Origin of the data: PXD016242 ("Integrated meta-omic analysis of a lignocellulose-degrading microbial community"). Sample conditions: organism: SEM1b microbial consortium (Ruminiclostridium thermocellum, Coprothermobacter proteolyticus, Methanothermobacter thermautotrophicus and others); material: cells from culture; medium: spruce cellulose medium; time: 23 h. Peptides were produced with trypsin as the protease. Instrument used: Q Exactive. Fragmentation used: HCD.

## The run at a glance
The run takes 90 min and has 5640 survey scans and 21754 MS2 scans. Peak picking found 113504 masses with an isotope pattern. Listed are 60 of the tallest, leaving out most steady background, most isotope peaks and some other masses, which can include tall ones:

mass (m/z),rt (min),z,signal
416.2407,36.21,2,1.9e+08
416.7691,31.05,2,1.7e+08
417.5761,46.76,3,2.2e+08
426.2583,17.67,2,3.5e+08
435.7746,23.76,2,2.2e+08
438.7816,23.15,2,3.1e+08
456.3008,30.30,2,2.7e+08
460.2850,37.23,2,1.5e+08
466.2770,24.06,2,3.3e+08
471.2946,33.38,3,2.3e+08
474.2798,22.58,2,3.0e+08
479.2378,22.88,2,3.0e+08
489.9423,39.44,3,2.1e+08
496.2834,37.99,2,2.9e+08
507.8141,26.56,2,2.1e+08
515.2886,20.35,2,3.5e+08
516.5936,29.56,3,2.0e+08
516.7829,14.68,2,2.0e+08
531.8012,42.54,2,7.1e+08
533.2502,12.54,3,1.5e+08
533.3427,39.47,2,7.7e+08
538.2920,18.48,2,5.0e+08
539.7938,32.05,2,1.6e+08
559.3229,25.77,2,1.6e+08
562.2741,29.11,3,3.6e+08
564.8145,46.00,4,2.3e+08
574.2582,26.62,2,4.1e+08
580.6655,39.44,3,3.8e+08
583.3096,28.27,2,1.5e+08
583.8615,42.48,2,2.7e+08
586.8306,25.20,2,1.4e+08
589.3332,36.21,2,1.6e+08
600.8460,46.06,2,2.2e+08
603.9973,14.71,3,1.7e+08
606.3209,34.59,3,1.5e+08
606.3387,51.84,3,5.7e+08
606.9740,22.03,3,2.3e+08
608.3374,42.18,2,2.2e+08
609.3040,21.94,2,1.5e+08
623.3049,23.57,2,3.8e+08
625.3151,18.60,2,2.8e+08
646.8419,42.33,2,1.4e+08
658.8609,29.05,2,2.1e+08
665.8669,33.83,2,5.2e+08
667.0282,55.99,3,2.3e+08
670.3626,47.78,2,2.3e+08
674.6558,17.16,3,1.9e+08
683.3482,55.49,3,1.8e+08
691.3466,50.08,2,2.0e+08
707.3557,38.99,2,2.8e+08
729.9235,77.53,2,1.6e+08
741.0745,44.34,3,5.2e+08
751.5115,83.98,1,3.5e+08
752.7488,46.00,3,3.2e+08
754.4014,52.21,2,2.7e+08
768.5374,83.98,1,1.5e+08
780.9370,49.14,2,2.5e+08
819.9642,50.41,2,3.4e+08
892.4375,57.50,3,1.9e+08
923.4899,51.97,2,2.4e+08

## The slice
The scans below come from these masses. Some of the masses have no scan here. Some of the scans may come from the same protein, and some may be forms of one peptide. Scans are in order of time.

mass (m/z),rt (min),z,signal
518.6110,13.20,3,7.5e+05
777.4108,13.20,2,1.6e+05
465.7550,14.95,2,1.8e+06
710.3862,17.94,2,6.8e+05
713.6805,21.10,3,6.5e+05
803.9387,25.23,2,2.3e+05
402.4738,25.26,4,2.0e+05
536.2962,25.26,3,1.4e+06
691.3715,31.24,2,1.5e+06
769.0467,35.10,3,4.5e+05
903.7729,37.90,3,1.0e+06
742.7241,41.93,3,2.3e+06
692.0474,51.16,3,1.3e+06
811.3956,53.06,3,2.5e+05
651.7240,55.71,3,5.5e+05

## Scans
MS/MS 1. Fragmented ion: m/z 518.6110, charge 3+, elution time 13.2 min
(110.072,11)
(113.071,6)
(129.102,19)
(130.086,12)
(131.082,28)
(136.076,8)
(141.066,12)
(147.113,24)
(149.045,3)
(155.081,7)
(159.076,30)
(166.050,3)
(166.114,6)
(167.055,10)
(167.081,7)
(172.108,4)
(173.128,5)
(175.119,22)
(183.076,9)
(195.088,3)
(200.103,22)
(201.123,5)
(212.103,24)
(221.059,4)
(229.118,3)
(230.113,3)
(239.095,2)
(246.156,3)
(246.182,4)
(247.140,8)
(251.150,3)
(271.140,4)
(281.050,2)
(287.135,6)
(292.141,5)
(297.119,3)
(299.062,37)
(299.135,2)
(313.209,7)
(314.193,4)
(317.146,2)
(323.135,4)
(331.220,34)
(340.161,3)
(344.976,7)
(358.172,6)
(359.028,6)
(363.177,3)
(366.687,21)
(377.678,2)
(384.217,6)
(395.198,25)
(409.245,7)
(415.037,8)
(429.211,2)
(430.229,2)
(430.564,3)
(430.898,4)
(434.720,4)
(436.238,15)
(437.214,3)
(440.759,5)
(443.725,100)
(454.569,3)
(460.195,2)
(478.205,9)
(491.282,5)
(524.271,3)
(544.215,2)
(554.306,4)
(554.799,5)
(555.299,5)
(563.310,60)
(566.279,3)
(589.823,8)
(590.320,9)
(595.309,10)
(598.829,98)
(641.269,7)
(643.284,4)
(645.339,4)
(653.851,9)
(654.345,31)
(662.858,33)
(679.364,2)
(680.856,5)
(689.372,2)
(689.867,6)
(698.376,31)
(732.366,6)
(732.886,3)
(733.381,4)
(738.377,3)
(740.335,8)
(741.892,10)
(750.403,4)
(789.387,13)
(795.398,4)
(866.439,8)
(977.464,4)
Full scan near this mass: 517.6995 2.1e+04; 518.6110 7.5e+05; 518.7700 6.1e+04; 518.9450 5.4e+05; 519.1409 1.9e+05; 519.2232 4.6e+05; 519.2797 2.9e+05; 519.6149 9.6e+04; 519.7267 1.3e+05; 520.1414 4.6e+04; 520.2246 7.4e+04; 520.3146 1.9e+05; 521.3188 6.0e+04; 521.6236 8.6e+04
Proposed sequence: ASAQASGTIALHDRR (0.99)
Source protein: Acetyl-CoA acetyltransferase (MTH_793, O26884, Methanothermobacter thermautotrophicus)
Annotated peaks: 598.829 -> y11++, 563.310 -> y10++, 331.220 -> y2, 662.858 -> y12++, 654.345 -> y12-NH3++, 698.376 -> y13++, 159.076 -> b2, 131.082 -> a2, 212.103 -> b3-H2O, 200.103 -> int AQ, 175.119 -> y1, 141.066 -> b2-H2O, 110.072 -> imm(H), 741.892 -> y14++, 590.320 -> y11-NH3++, 653.851 -> y12-H2O++, 589.823 -> y11-H2O++, 313.209 -> y2-H2O, 287.135 -> int SAQ, 384.217 -> y6++, 358.172 -> b4, 689.867 -> y13-NH3++, 166.114 -> y2++, 491.282 -> y8++, 440.759 -> y7++, 314.193 -> y2-NH3, 733.381 -> y14-NH3++, 554.306 -> y10-H2O++, 750.403 -> y6-NH3, 271.140 -> int AQA, 172.108 -> int AQ-CO, 230.113 -> b3, 437.214 -> int ALHD, 340.161 -> b4-H2O, 732.886 -> y14-H2O++, 566.279 -> y4-NH3, 251.150 -> int LH, 689.372 -> y13-H2O++, 679.364 -> y5-NH3, 317.146 -> int ASGT, 429.211 -> b5

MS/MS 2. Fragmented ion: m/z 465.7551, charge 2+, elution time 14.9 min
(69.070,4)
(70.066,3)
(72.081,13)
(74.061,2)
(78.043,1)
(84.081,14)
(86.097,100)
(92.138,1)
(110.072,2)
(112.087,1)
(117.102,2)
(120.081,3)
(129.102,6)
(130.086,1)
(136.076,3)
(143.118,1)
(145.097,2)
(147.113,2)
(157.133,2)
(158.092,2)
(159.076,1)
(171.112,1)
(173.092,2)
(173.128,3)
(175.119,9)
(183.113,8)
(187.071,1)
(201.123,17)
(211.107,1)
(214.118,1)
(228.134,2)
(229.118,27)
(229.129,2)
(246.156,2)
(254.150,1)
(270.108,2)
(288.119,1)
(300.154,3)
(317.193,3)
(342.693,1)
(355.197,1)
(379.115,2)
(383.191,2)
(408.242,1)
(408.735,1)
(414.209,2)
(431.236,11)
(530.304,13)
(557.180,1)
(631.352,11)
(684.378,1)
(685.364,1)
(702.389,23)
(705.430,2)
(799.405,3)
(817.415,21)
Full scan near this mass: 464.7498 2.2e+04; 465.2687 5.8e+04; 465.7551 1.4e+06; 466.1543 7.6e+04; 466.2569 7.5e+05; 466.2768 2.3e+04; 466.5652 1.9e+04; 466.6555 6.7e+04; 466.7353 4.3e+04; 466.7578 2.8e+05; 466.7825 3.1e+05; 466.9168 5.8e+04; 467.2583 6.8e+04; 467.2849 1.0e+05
Proposed sequence: IDATVNAAR (0.99)
Source protein: Acetyl-CoA acetyltransferase (MTH_793, O26884, Methanothermobacter thermautotrophicus)
Annotated peaks: 86.097 -> imm(L/I), 229.118 -> b2, 702.389 -> y7, 817.415 -> y8, 201.123 -> a2, 530.304 -> y5, 72.081 -> imm(V), 631.352 -> y6, 431.236 -> y4, 175.119 -> y1, 300.154 -> b3, 799.405 -> y8-H2O, 317.193 -> y3, 270.108 -> int DAT-H2O, 173.092 -> int AT, 383.191 -> b4-H2O, 74.061 -> imm(T), 414.209 -> y4-NH3, 246.156 -> y2, 145.097 -> int AT-CO, 229.129 -> y2-NH3, 158.092 -> y1-NH3, 187.071 -> int DA, 684.378 -> y7-H2O, 159.076 -> int DA-CO, 112.087 -> imm(R-NH3), 211.107 -> b2-H2O, 288.119 -> int DAT, 214.118 -> int VN, 342.693 -> y7-H2O++

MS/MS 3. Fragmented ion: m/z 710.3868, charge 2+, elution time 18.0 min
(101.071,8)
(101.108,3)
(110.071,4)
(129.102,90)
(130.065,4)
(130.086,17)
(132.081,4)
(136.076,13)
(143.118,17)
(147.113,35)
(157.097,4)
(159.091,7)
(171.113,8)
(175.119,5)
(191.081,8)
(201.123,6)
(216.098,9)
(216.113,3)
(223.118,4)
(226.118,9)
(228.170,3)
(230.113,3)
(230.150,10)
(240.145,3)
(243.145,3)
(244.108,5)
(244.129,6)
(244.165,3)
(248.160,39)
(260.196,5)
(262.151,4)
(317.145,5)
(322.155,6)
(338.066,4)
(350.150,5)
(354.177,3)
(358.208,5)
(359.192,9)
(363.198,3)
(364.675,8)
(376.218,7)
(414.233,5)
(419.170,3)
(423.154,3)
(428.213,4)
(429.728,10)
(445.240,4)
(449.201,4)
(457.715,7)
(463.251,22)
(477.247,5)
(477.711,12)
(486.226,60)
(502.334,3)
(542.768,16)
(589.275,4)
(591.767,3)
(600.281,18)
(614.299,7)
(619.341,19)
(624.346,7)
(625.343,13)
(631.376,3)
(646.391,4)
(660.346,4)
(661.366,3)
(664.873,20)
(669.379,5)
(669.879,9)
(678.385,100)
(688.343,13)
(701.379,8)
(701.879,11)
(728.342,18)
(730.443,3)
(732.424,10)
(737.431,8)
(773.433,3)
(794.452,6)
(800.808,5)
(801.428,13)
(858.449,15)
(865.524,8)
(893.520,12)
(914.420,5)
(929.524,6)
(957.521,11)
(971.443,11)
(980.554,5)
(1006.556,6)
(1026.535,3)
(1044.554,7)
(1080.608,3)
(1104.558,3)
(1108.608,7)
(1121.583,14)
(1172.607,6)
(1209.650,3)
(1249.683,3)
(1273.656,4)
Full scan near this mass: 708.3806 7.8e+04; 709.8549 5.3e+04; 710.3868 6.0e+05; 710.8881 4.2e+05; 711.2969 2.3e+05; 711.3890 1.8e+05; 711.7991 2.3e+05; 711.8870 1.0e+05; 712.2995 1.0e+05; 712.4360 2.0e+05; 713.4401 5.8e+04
Proposed sequence: M(ox)RDVAVIGVSQTK (0.99)
Source protein: Acetyl-CoA acetyltransferase (MTH_793, O26884, Methanothermobacter thermautotrophicus)
Annotated peaks: 678.385 -> precursor-CH4SO++, 129.102 -> y1-H2O, 248.160 -> y2, 147.113 -> y1, 463.251 -> y4, 619.341 -> y6, 130.086 -> y1-NH3, 858.449 -> b8, 688.343 -> b6, 801.428 -> b7, 893.520 -> b9-CH4SO, 957.521 -> b9, 701.879 -> precursor-H2O++ isotope, 230.150 -> y2-H2O, 429.728 -> b8++, 732.424 -> y7, 359.192 -> y3-NH3, 226.118 -> int GVS-H2O, 701.379 -> precursor-H2O++, 737.431 -> b7-CH4SO, 101.071 -> imm(Q), 1108.608 -> b11-CH4SO, 624.346 -> b6-CH4SO, 1044.554 -> b10, 376.218 -> y3, 1172.607 -> b11, 794.452 -> b8-CH4SO, 929.524 -> a9, 244.129 -> int GVS, 358.208 -> y3-H2O, 980.554 -> b10-CH4SO, 317.145 -> int SQT, 589.275 -> b5, 1273.656 -> b12, 445.240 -> y4-H2O, 660.346 -> a6, 773.433 -> a7, 101.108 -> imm(K), 240.145 -> b2-CH4SO, 419.170 -> b3, 1026.535 -> b10-H2O, 1209.650 -> b12-CH4SO

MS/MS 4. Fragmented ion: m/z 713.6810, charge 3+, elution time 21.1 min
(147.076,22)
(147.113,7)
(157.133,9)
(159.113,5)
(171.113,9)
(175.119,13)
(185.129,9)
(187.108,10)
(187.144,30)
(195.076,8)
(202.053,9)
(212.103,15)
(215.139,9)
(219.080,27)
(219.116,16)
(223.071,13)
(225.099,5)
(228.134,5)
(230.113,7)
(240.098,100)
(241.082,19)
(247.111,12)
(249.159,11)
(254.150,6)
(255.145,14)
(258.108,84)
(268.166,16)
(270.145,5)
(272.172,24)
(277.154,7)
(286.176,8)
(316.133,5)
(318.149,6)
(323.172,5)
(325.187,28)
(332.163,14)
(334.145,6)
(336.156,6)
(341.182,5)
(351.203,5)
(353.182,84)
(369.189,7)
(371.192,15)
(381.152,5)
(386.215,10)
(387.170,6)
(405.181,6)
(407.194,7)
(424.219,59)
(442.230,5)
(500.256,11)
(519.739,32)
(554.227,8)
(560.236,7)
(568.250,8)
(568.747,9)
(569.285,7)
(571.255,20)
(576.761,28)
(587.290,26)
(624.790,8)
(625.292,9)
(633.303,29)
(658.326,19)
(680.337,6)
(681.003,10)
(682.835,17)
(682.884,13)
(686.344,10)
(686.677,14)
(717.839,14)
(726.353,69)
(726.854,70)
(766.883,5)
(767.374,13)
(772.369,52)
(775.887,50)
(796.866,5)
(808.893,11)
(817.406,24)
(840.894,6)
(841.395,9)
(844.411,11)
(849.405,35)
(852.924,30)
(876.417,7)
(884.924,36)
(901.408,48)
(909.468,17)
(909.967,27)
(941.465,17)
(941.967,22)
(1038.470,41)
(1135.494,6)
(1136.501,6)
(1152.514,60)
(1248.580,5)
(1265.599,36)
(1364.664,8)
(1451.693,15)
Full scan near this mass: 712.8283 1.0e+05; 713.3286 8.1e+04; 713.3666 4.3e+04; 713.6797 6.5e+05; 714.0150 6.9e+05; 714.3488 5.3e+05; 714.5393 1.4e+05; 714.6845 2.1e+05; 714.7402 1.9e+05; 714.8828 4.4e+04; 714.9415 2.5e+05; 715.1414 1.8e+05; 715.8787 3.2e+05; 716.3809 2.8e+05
Proposed sequence: EQLAM(ox)VSVINHENASNNPR (0.99)
Source protein: Acetyl-CoA acetyltransferase (MTH_793, O26884, Methanothermobacter thermautotrophicus)
Annotated peaks: 240.098 -> b2-H2O, 353.182 -> b3-H2O, 258.108 -> b2, 726.854 -> y13++ isotope, 726.353 -> y13++, 1152.514 -> y10, 424.219 -> b4-H2O, 772.369 -> y7, 775.887 -> y14++, 901.408 -> y8, 1038.470 -> y9, 884.924 -> y16++, 1265.599 -> y11, 849.405 -> y15++, 519.739 -> y9++, 852.924 -> y16-CH4SO++, 633.303 -> y11++, 576.761 -> y10++, 909.967 -> y17-CH4SO++ isotope, 219.080 -> int AM(ox), 587.290 -> y5, 817.406 -> y15-CH4SO++, 272.172 -> y2, 941.967 -> y17++ isotope, 571.255 -> b5-H2O, 658.326 -> y6, 241.082 -> b2-NH3, 682.835 -> y12++, 909.468 -> y17-CH4SO++, 941.465 -> y17++, 219.116 -> int M(ox)V-CO, 268.166 -> int VSV-H2O, 212.103 -> int NP, 371.192 -> b3, 1451.693 -> y13, 717.839 -> y13-NH3++, 255.145 -> y2-NH3, 332.163 -> int LAM(ox), 767.374 -> y14-NH3++, 175.119 -> y1, 247.111 -> int M(ox)V, 500.256 -> y4, 187.108 -> int VS, 386.215 -> y3, 185.129 -> int LA, 157.133 -> int LA-CO, 841.395 -> y15-NH3++ isotope, 625.292 -> y11-NH3++ isotope, 568.747 -> y10-NH3++ isotope, 1364.664 -> y12, 286.176 -> int VSV, 624.790 -> y11-NH3++, 568.250 -> y10-NH3++, 876.417 -> y16-NH3++, 369.189 -> y3-NH3, 230.113 -> a2, 1136.501 -> y10-NH3 isotope, 405.181 -> int AM(ox)VS, 840.894 -> y15-NH3++, 318.149 -> int AM(ox)V, 1135.494 -> y10-NH3, 334.145 -> int M(ox)VS, 228.134 -> int IN, 381.152 -> int NHE, 1248.580 -> y11-NH3, 159.113 -> int VS-CO, 442.230 -> b4, 766.883 -> y14-H2O++, 316.133 -> int M(ox)VS-H2O

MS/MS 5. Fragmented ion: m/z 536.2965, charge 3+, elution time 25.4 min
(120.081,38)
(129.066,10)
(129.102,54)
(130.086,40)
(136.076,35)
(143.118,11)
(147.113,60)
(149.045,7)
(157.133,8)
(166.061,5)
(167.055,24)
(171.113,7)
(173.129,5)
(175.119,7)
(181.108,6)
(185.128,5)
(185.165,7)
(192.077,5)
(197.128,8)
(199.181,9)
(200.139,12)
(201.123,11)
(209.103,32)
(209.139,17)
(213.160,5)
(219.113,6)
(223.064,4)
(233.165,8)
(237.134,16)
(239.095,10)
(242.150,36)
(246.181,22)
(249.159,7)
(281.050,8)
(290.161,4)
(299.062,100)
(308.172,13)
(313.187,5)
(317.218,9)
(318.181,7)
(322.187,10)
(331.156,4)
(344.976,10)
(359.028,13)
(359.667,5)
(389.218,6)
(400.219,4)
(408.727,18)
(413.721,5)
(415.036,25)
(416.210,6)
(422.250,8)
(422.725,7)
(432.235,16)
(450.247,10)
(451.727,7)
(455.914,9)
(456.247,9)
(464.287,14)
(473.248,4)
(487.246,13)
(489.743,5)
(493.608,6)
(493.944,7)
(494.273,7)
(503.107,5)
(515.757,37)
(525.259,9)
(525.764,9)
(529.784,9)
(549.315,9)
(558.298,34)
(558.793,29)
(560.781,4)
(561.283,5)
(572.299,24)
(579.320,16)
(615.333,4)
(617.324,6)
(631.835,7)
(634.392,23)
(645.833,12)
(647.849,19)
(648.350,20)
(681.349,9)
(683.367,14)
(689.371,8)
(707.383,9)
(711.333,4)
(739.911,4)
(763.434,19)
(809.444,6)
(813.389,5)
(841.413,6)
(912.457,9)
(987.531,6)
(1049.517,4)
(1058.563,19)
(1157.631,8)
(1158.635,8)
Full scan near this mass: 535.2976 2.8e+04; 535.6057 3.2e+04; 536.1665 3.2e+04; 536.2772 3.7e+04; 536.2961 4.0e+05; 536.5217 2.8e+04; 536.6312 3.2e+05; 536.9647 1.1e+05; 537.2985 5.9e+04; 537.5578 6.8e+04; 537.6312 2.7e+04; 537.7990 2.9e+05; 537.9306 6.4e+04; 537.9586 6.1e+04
Proposed sequence: GALAHVASHEGIFAVK (0.99)
Source protein: Dihydrolipoyl dehydrogenase (lpdA, B5Y9P9, Coprothermobacter proteolyticus)
Annotated peaks: 147.113 -> y1, 129.102 -> y1-H2O, 130.086 -> y1-NH3, 120.081 -> imm(F), 515.757 -> b11++, 242.150 -> b3, 209.103 -> int AH, 572.299 -> b12++, 634.392 -> y6, 246.181 -> y2, 648.350 -> y12++ isotope, 647.849 -> y12++, 1058.563 -> y10, 763.434 -> y7, 209.139 -> int HV-CO, 237.134 -> int HV, 579.320 -> y11++, 432.235 -> b5-H2O, 683.367 -> y13++, 464.287 -> y4, 308.172 -> int AHV, 487.246 -> b10++, 645.833 -> b13++, 143.118 -> int VA-CO, 129.066 -> b2, 322.187 -> int LAH, 450.247 -> b5, 549.315 -> b6, 456.247 -> y13+++ isotope, 681.349 -> b14++, 529.784 -> y10++, 707.383 -> b8, 317.218 -> y3, 455.914 -> y13+++, 1158.635 -> y11 isotope, 157.133 -> int AL-CO, 1157.631 -> y11, 422.250 -> a5, 689.371 -> b8-H2O, 318.181 -> int GIF, 171.113 -> int VA, 493.944 -> y14+++ isotope, 422.725 -> b9++, 389.218 -> int GIFA, 181.108 -> int AH-CO, 219.113 -> int FA, 493.608 -> y14+++, 987.531 -> y9, 413.721 -> b9-H2O++, 313.187 -> b4, 185.128 -> int AL, 739.911 -> y14++

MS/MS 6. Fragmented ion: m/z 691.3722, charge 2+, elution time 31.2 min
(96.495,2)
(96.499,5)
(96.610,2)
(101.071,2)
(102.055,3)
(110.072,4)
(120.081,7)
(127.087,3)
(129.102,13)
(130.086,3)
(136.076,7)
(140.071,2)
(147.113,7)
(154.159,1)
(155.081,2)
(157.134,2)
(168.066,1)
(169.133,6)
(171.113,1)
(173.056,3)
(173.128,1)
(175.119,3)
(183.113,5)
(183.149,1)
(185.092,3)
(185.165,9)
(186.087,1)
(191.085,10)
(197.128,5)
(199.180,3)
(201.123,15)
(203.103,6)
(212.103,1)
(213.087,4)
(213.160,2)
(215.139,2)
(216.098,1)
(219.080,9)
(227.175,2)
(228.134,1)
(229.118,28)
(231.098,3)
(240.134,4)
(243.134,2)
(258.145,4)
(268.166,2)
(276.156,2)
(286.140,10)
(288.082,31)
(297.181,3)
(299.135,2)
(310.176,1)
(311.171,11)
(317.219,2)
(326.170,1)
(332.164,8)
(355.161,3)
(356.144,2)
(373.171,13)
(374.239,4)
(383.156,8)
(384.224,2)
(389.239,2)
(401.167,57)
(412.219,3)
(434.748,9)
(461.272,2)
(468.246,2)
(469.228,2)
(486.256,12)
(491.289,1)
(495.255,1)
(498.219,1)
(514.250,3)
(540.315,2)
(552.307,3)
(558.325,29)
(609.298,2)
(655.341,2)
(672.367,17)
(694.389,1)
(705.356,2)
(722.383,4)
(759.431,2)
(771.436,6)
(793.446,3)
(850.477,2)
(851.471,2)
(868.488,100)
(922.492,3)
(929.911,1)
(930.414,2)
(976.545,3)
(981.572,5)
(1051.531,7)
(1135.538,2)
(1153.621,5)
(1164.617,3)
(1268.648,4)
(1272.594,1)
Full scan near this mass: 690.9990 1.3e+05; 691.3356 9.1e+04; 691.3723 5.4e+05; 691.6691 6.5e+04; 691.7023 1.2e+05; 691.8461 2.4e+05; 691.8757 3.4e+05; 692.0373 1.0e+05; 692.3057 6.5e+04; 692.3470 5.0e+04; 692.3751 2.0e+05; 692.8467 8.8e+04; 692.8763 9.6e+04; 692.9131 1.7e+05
Proposed sequence: IDGDIPVNPSGGLK (0.99)
Source protein: Acetyl-CoA acetyltransferase (MTH_793, O26884, Methanothermobacter thermautotrophicus)
Annotated peaks: 868.488 -> y9, 401.167 -> b4, 288.082 -> int DGD, 558.325 -> y6, 229.118 -> b2, 672.367 -> y7, 201.123 -> a2, 129.102 -> y1-H2O, 373.171 -> a4, 486.256 -> a5, 311.171 -> int PVN, 286.140 -> b3, 434.748 -> y9++, 383.156 -> b4-H2O, 147.113 -> y1, 169.133 -> int PV-CO, 771.436 -> y8, 197.128 -> int PV, 1153.621 -> y12, 981.572 -> y10, 258.145 -> a3, 374.239 -> y4, 1268.648 -> y13, 130.086 -> y1-NH3, 173.056 -> int DG, 412.219 -> int PSGGL, 185.092 -> int PS, 514.250 -> b5, 461.272 -> y5, 655.341 -> y7-NH3, 850.477 -> y9-H2O, 299.135 -> int NPS, 317.219 -> y3, 540.315 -> y6-H2O, 228.134 -> int GGL, 495.255 -> int PVNPS, 326.170 -> int DIP, 212.103 -> int NP, 171.113 -> int GL, 491.289 -> y10++

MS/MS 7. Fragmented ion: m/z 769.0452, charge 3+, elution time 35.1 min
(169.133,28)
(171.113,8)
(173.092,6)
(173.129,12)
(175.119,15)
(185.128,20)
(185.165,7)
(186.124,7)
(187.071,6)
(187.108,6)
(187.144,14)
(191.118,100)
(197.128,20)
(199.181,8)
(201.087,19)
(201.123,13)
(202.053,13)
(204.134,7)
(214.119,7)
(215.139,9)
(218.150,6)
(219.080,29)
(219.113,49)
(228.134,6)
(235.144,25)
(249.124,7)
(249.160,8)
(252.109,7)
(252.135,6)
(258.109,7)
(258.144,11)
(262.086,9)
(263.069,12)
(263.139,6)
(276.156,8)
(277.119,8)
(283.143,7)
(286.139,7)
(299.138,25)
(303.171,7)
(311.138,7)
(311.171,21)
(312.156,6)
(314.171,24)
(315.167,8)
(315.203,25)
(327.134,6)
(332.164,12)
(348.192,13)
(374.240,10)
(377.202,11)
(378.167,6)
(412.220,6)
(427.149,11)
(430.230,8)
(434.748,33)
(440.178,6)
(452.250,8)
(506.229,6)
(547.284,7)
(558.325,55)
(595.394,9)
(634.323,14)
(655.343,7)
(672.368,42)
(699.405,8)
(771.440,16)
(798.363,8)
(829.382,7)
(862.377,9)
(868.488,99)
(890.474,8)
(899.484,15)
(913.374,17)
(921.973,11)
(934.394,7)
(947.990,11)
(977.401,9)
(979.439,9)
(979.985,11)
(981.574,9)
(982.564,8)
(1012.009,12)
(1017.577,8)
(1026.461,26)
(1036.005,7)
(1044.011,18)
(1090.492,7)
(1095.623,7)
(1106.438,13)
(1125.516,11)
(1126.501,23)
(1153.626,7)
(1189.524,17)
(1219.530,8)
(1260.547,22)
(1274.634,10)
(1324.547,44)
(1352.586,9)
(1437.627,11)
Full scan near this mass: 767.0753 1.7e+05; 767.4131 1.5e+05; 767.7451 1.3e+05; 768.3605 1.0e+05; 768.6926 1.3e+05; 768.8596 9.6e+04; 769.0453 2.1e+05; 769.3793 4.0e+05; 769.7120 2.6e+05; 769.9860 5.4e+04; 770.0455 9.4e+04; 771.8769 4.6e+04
Relative to scan 6, the neutral mass is about 923.38 Da heavier. The peaks in common include scan 6's y4, y6, y7, y8, y9, y9++, y10 and y12. Shifted by that mass: that scan's b4 to 1324.547 (b12 here), b5 to 1437.627 (b13 here).
Proposed sequence: AFEDGM(ox)TRIDGDIPVNPSGGLK (0.90)
Source protein: Acetyl-CoA acetyltransferase (MTH_793, O26884, Methanothermobacter thermautotrophicus)
Annotated peaks: 191.118 -> a2, 868.488 -> y9, 558.325 -> y6, 219.113 -> b2, 1324.547 -> b12, 672.368 -> y7, 434.748 -> y9++, 1260.547 -> b12-CH4SO, 311.171 -> int PVN, 1044.011 -> y20++, 771.440 -> y8, 1012.009 -> y20-CH4SO++, 921.973 -> y18++, 1437.627 -> b13, 374.240 -> y4, 981.574 -> y10, 315.167 -> int SGGL, 286.139 -> int IDG, 655.343 -> y7-NH3, 1153.626 -> y12, 412.220 -> int PSGGL, 228.134 -> int GGL

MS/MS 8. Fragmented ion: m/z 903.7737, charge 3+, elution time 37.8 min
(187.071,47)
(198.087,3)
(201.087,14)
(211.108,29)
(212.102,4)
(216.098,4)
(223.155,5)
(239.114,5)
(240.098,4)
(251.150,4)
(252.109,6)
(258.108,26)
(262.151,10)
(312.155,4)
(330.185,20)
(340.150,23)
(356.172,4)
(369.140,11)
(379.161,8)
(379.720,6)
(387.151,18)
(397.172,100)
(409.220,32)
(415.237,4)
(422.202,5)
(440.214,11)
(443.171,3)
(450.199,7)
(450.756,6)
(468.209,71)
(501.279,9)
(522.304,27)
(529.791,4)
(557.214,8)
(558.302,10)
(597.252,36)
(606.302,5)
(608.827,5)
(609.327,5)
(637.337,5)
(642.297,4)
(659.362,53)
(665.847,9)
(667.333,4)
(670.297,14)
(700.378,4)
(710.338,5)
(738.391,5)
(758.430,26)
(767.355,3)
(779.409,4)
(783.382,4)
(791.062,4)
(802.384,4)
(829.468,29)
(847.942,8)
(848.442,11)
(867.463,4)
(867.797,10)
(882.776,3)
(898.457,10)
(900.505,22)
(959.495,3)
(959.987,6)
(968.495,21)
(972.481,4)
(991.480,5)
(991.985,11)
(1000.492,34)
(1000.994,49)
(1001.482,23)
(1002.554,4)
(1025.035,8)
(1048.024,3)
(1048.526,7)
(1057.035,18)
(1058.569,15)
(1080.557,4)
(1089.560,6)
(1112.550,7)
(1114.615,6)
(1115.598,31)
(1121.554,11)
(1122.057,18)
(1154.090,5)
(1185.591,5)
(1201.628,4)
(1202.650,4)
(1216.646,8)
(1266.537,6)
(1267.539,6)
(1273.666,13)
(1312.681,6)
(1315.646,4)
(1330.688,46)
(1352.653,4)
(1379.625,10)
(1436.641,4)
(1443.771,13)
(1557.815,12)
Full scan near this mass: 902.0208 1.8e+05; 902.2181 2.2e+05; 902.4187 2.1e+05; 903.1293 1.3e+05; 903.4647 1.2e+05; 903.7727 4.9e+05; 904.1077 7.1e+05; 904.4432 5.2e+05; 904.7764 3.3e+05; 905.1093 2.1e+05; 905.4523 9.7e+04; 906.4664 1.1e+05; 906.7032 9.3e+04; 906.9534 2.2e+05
Proposed sequence: (pyro)-QVEGAEIGM(ox)THNIGGTGGTAAVHIFSR (0.99)
Source protein: Acetyl-CoA acetyltransferase (MTH_793, O26884, Methanothermobacter thermautotrophicus)
Annotated peaks: 397.172 -> b4, 468.209 -> b5, 659.362 -> y5, 1000.994 -> y20++ isotope, 187.071 -> int EG, 1330.688 -> y14, 597.252 -> b6, 1000.492 -> y20++, 409.220 -> y3, 1115.598 -> y11, 211.108 -> b2, 829.468 -> y7, 522.304 -> y4, 758.430 -> y6, 258.108 -> int EGA, 340.150 -> b3, 900.505 -> y8, 968.495 -> y20-CH4SO++, 330.185 -> y5++, 387.151 -> int EGAE, 1122.057 -> y22++ isotope, 1057.035 -> y21++, 1058.569 -> y10, 201.087 -> int AE, 1443.771 -> y15, 1273.666 -> y13, 1557.815 -> y16, 1121.554 -> y22++, 848.442 -> y17++ isotope, 440.214 -> a5, 991.985 -> y20-NH3++, 898.457 -> y18++, 262.151 -> y2, 1379.625 -> b13, 558.302 -> y11++, 501.279 -> y9++, 665.847 -> y14++, 1025.035 -> y21-CH4SO++, 1216.646 -> y12, 847.942 -> y17++, 379.161 -> b4-H2O, 450.199 -> b5-H2O, 1048.526 -> y21-NH3++, 1112.550 -> y22-H2O++, 450.756 -> y8++, 1089.560 -> y22-CH4SO++, 252.109 -> int HN, 379.720 -> y6++, 1267.539 -> b12 isotope, 1266.537 -> b12, 1312.681 -> y14-H2O, 637.337 -> y13++, 609.327 -> y12++ isotope, 608.827 -> y12++, 991.480 -> y20-H2O++, 223.155 -> int HI-CO, 710.338 -> b7, 1185.591 -> y24++, 239.114 -> int TH, 529.791 -> y10++, 216.098 -> int GGT, 251.150 -> int HI, 415.237 -> y7++, 240.098 -> int EGA-H2O, 312.155 -> a3, 779.409 -> y16++, 1436.641 -> b14, 198.087 -> int GGT-H2O, 443.171 -> int GM(ox)TH, 1048.024 -> y21-H2O++, 767.355 -> b8

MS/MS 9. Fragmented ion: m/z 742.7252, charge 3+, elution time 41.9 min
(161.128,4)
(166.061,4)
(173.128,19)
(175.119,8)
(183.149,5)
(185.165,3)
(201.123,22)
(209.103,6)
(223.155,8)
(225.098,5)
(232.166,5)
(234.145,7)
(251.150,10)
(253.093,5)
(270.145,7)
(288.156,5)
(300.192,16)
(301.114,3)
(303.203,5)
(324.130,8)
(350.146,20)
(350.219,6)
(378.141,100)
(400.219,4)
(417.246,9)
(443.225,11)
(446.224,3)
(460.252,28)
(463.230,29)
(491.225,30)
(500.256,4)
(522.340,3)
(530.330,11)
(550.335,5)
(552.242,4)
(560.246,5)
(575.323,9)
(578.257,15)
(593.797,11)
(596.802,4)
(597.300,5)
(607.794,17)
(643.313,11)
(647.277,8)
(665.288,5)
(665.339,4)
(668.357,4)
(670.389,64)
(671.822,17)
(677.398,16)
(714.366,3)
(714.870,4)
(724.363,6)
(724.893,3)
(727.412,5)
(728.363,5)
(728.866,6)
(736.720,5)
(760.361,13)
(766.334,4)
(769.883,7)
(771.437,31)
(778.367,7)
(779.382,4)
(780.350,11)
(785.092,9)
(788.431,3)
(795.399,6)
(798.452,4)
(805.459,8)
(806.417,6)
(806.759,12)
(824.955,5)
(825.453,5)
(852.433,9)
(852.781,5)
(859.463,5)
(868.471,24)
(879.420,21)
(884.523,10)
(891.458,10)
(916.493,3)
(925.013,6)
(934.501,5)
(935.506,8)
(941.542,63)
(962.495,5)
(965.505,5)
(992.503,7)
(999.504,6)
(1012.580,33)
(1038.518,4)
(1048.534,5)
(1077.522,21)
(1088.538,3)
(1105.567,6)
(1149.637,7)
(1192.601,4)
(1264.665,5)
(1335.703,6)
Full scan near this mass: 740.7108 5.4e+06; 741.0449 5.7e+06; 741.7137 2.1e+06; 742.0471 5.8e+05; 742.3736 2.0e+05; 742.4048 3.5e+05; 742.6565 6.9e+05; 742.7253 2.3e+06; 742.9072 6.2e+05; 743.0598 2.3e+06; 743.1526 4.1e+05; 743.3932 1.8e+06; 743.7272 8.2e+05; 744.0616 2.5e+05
Proposed sequence: (pyro)-QEHISSLIADHAGLTPIPSTR (0.99)
Source protein: Acetyl-CoA acetyltransferase (MTH_793, O26884, Methanothermobacter thermautotrophicus)
Annotated peaks: 378.141 -> b3, 670.389 -> y6, 941.542 -> y9, 1012.580 -> y10, 771.437 -> y7, 491.225 -> b4, 463.230 -> a4, 460.252 -> y4, 868.471 -> y17++, 1077.522 -> b10, 350.146 -> a3, 671.822 -> b13++, 607.794 -> b11++, 578.257 -> b5, 760.361 -> b7-H2O, 643.313 -> b12++, 443.225 -> y4-NH3, 251.150 -> int HI, 891.458 -> b8, 884.523 -> y8, 575.323 -> y11++, 223.155 -> int HI-CO, 175.119 -> y1, 647.277 -> b6-H2O, 324.130 -> int ADH, 1149.637 -> y11, 270.145 -> int ISS-H2O, 769.883 -> b15-H2O++, 778.367 -> b7, 925.013 -> y18++, 209.103 -> int HA, 728.866 -> b14++ isotope, 1335.703 -> y13, 288.156 -> int ISS, 253.093 -> int DH, 728.363 -> b14++, 825.453 -> y16++ isotope, 736.720 -> precursor-H2O+++, 225.098 -> int DH-CO, 665.288 -> b6, 962.495 -> b9, 859.463 -> y17-H2O++, 1264.665 -> y12, 824.955 -> y16++, 934.501 -> a9, 560.246 -> b5-H2O, 668.357 -> y13++, 916.493 -> y18-NH3++, 724.893 -> y14++
Likely interfering peptide: SLVIHPPRPELSTAENILHM(ox)LRPDSK (4+), giving 201.123 -> b2, 234.145 -> y2, 300.192 -> b3, 446.224 -> y4, 550.335 -> b5, 999.504 -> y8

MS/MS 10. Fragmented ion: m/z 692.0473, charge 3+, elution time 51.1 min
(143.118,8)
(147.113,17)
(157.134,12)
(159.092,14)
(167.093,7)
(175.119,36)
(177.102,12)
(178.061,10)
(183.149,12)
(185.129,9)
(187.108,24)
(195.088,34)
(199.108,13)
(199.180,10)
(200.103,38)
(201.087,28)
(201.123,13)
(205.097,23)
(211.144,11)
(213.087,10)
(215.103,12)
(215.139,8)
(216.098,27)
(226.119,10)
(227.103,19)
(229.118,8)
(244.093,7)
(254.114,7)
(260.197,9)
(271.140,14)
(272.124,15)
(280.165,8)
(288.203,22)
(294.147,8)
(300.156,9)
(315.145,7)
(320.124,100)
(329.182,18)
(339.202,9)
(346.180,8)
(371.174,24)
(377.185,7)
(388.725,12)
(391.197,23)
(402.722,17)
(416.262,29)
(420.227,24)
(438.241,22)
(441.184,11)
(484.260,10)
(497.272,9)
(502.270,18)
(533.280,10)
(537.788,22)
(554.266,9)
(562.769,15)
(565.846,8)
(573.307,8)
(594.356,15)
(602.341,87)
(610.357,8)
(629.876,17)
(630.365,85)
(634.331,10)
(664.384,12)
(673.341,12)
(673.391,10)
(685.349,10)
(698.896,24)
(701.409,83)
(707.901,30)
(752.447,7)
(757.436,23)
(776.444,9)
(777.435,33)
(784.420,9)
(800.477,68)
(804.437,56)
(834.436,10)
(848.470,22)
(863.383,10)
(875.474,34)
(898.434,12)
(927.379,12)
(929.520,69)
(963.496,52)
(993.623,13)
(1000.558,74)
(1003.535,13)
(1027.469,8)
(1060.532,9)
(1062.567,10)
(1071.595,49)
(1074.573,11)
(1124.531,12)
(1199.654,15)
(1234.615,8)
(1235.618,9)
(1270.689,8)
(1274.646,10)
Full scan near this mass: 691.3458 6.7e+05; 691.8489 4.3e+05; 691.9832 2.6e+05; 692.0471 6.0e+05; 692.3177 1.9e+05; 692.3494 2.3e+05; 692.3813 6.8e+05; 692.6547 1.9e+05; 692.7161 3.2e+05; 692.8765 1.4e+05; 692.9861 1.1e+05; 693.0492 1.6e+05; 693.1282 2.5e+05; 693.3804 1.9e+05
Proposed sequence: GHPLGATGIAQAAEVVWQLR (0.99)
Source protein: Acetyl-CoA acetyltransferase (MTH_793, O26884, Methanothermobacter thermautotrophicus)
Annotated peaks: 602.341 -> y4, 701.409 -> y5, 1000.558 -> y8, 929.520 -> y7, 800.477 -> y6, 804.437 -> b9, 1071.595 -> y9, 200.103 -> int AQ, 175.119 -> y1, 195.088 -> b2, 875.474 -> b10, 416.262 -> y3, 201.087 -> int AE, 288.203 -> y2, 537.788 -> b12++, 438.241 -> b10++, 502.270 -> b11++, 402.722 -> b9++, 1199.654 -> y10, 272.124 -> int AAE, 159.092 -> imm(W), 271.140 -> int AQA, 1003.535 -> b11, 201.123 -> int EV-CO, 183.149 -> int PL-CO, 673.341 -> b8-H2O, 157.134 -> int IA-CO, 211.144 -> int PL, 1074.573 -> b12, 634.331 -> b7, 1274.646 -> b14, 533.280 -> b6, 776.444 -> a9, 300.156 -> int AEV, 339.202 -> int PLGA, 497.272 -> int PLGATG, 185.129 -> int IA, 1270.689 -> y11, 346.180 -> b8++, 229.118 -> int EV, 573.307 -> b13++, 167.093 -> a2, 315.145 -> int WQ, 254.114 -> int AAE-H2O
Likely interfering peptide: FGDVDAFPLC(cam)IK (2+), giving 147.113 -> y1, 205.097 -> b2, 260.197 -> y2, 320.124 -> b3, 420.227 -> y3, 630.365 -> y5, 777.435 -> y6, 848.470 -> y7, 963.496 -> y8, 1062.567 -> y9, 1234.615 -> y11

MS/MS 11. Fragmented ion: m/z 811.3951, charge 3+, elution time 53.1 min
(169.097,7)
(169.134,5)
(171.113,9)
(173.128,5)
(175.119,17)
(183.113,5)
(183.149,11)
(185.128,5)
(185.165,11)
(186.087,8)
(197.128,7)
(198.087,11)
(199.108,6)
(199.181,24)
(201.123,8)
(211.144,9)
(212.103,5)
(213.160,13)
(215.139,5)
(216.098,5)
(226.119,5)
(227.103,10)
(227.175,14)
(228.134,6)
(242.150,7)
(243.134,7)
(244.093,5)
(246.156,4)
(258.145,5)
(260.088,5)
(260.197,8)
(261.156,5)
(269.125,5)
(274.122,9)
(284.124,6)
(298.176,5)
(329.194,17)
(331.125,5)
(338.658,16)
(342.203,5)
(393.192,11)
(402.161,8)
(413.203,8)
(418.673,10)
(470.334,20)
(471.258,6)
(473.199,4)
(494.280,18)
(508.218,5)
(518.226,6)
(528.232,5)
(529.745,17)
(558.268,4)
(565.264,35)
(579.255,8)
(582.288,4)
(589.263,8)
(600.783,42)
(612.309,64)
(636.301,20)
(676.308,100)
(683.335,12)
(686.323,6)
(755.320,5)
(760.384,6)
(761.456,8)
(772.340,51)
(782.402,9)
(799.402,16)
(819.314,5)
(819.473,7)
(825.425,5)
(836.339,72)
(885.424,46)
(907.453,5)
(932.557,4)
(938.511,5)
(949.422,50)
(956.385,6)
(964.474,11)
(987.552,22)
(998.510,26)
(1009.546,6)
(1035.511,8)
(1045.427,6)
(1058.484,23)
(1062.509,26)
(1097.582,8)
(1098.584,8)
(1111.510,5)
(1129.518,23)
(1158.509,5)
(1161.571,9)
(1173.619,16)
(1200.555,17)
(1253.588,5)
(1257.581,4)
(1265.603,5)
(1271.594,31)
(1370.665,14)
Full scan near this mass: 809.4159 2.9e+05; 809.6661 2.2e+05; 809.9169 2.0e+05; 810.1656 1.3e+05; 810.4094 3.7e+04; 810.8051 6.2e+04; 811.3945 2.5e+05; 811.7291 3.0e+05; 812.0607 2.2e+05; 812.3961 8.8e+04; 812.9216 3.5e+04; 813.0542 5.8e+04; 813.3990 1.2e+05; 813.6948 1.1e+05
Proposed sequence: LLDC(cam)SPISDGAAAVILC(cam)PADM(ox)AR (0.99)
Source protein: Acetyl-CoA acetyltransferase (MTH_793, O26884, Methanothermobacter thermautotrophicus)
Annotated peaks: 676.308 -> y6, 836.339 -> y7, 612.309 -> y6-CH4SO, 772.340 -> y7-CH4SO, 949.422 -> y8, 885.424 -> y8-CH4SO, 1271.594 -> b13, 998.510 -> y9-CH4SO, 1062.509 -> y9, 199.181 -> a2, 1058.484 -> b10, 1129.518 -> b11, 1200.555 -> b12, 175.119 -> y1, 329.194 -> y3-CH4SO, 799.402 -> b7, 338.658 -> y6++, 227.175 -> b2, 1370.665 -> b14, 393.192 -> y3, 418.673 -> y7++, 1161.571 -> y10, 413.203 -> int PISD, 579.255 -> y5, 589.263 -> b5, 1098.584 -> y10-CH4SO isotope, 1097.582 -> y10-CH4SO, 242.150 -> int AAV, 284.124 -> int PAD, 686.323 -> b6, 244.093 -> int DGA, 1111.510 -> b11-H2O, 331.125 -> int SDGA, 508.218 -> y4, 260.088 -> int SDG, 1253.588 -> b13-H2O, 342.203 -> b3, 819.314 -> y7-NH3, 298.176 -> int SPI, 246.156 -> y2

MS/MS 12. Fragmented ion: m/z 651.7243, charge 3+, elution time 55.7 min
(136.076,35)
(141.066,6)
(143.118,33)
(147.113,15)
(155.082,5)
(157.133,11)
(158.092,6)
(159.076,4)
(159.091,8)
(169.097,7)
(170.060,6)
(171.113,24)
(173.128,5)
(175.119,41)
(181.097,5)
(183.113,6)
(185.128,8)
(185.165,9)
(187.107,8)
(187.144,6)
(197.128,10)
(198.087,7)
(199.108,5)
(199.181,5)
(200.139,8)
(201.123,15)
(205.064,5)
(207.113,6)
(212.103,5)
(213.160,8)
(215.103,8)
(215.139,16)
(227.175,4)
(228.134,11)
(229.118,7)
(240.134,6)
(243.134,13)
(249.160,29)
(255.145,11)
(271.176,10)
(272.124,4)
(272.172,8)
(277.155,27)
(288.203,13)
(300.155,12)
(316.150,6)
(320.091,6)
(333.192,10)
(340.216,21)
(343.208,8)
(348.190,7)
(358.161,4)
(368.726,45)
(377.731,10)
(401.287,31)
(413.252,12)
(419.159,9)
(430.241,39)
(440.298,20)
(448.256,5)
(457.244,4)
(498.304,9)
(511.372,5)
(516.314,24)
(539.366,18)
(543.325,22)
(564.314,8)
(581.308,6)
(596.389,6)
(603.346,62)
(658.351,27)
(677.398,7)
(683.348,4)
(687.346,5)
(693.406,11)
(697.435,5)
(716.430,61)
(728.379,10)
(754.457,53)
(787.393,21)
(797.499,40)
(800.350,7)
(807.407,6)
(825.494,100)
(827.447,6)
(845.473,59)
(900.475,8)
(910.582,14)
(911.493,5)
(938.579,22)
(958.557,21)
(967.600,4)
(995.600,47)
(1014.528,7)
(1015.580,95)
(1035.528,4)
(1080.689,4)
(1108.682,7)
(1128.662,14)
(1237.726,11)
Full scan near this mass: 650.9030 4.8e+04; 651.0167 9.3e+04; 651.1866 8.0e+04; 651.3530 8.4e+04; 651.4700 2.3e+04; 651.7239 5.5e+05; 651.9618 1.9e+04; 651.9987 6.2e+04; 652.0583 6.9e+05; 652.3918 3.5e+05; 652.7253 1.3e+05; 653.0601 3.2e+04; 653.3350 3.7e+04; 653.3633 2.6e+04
Proposed sequence: RALVVGTGAIGLELSDILR (0.99)
Source protein: Dihydrolipoyl dehydrogenase (lpdA, B5Y9P9, Coprothermobacter proteolyticus)
Annotated peaks: 825.494 -> b9, 1015.580 -> y9, 603.346 -> y5, 716.430 -> y6, 845.473 -> y7, 754.457 -> b8, 995.600 -> b11, 368.726 -> b8-H2O++, 175.119 -> y1, 797.499 -> a9, 143.118 -> int IG-CO, 401.287 -> y3, 516.314 -> y4, 171.113 -> int IG, 938.579 -> b10, 958.557 -> y8, 340.216 -> b7-H2O++, 440.298 -> b4, 539.366 -> b5, 215.139 -> int LE-CO, 201.123 -> int LS, 910.582 -> a10, 1128.662 -> y10, 288.203 -> y2, 243.134 -> int LE, 413.252 -> b9++, 300.155 -> int GLE, 157.133 -> int AL-CO, 1237.726 -> b13, 377.731 -> b8++, 271.176 -> y2-NH3, 498.304 -> b11++, 185.165 -> int LV-CO, 185.128 -> int AL, 213.160 -> int LV, 229.118 -> int DI, 1108.682 -> b12, 141.066 -> int GT-H2O, 316.150 -> int LSD, 596.389 -> b6, 183.113 -> int LS-H2O, 158.092 -> y1-NH3, 173.128 -> int LS-CO, 697.435 -> b7, 199.181 -> int IL-CO, 511.372 -> a5, 159.076 -> int GT, 967.600 -> a11, 1080.689 -> a12, 227.175 -> int IL

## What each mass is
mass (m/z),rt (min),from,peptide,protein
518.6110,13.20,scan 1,ASAQASGTIALHDRR,MTH_793
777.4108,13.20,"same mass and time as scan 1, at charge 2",ASAQASGTIALHDRR,MTH_793
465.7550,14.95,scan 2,IDATVNAAR,MTH_793
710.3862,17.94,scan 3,M(ox)RDVAVIGVSQTK,MTH_793
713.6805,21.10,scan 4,EQLAM(ox)VSVINHENASNNPR,MTH_793
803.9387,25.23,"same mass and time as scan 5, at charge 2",GALAHVASHEGIFAVK,lpdA
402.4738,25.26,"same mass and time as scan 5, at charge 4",GALAHVASHEGIFAVK,lpdA
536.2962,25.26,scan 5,GALAHVASHEGIFAVK,lpdA
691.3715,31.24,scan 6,IDGDIPVNPSGGLK,MTH_793
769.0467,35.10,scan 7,AFEDGM(ox)TRIDGDIPVNPSGGLK,MTH_793
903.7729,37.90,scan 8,(pyro)-QVEGAEIGM(ox)THNIGGTGGTAAVHIFSR,MTH_793
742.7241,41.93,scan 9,(pyro)-QEHISSLIADHAGLTPIPSTR,MTH_793
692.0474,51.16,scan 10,GHPLGATGIAQAAEVVWQLR,MTH_793
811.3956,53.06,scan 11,LLDC(cam)SPISDGAAAVILC(cam)PADM(ox)AR,MTH_793
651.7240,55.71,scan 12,RALVVGTGAIGLELSDILR,lpdA

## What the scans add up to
- Scans 1, 2, 3, 4, 6, 7, 8, 9, 10 and 11: 10 peptides of Acetyl-CoA acetyltransferase (MTH_793, O26884, Methanothermobacter thermautotrophicus). These scans cover residues 1-13, 60-80, 161-179, 203-225, 236-250, 255-263, 307-328, 331-350 and 357-383 of its 383 residues.
- Scans 5 and 12: 2 peptides of Dihydrolipoyl dehydrogenase (lpdA, B5Y9P9, Coprothermobacter proteolyticus). These scans cover residues 166-184 and 305-320 of its 454 residues.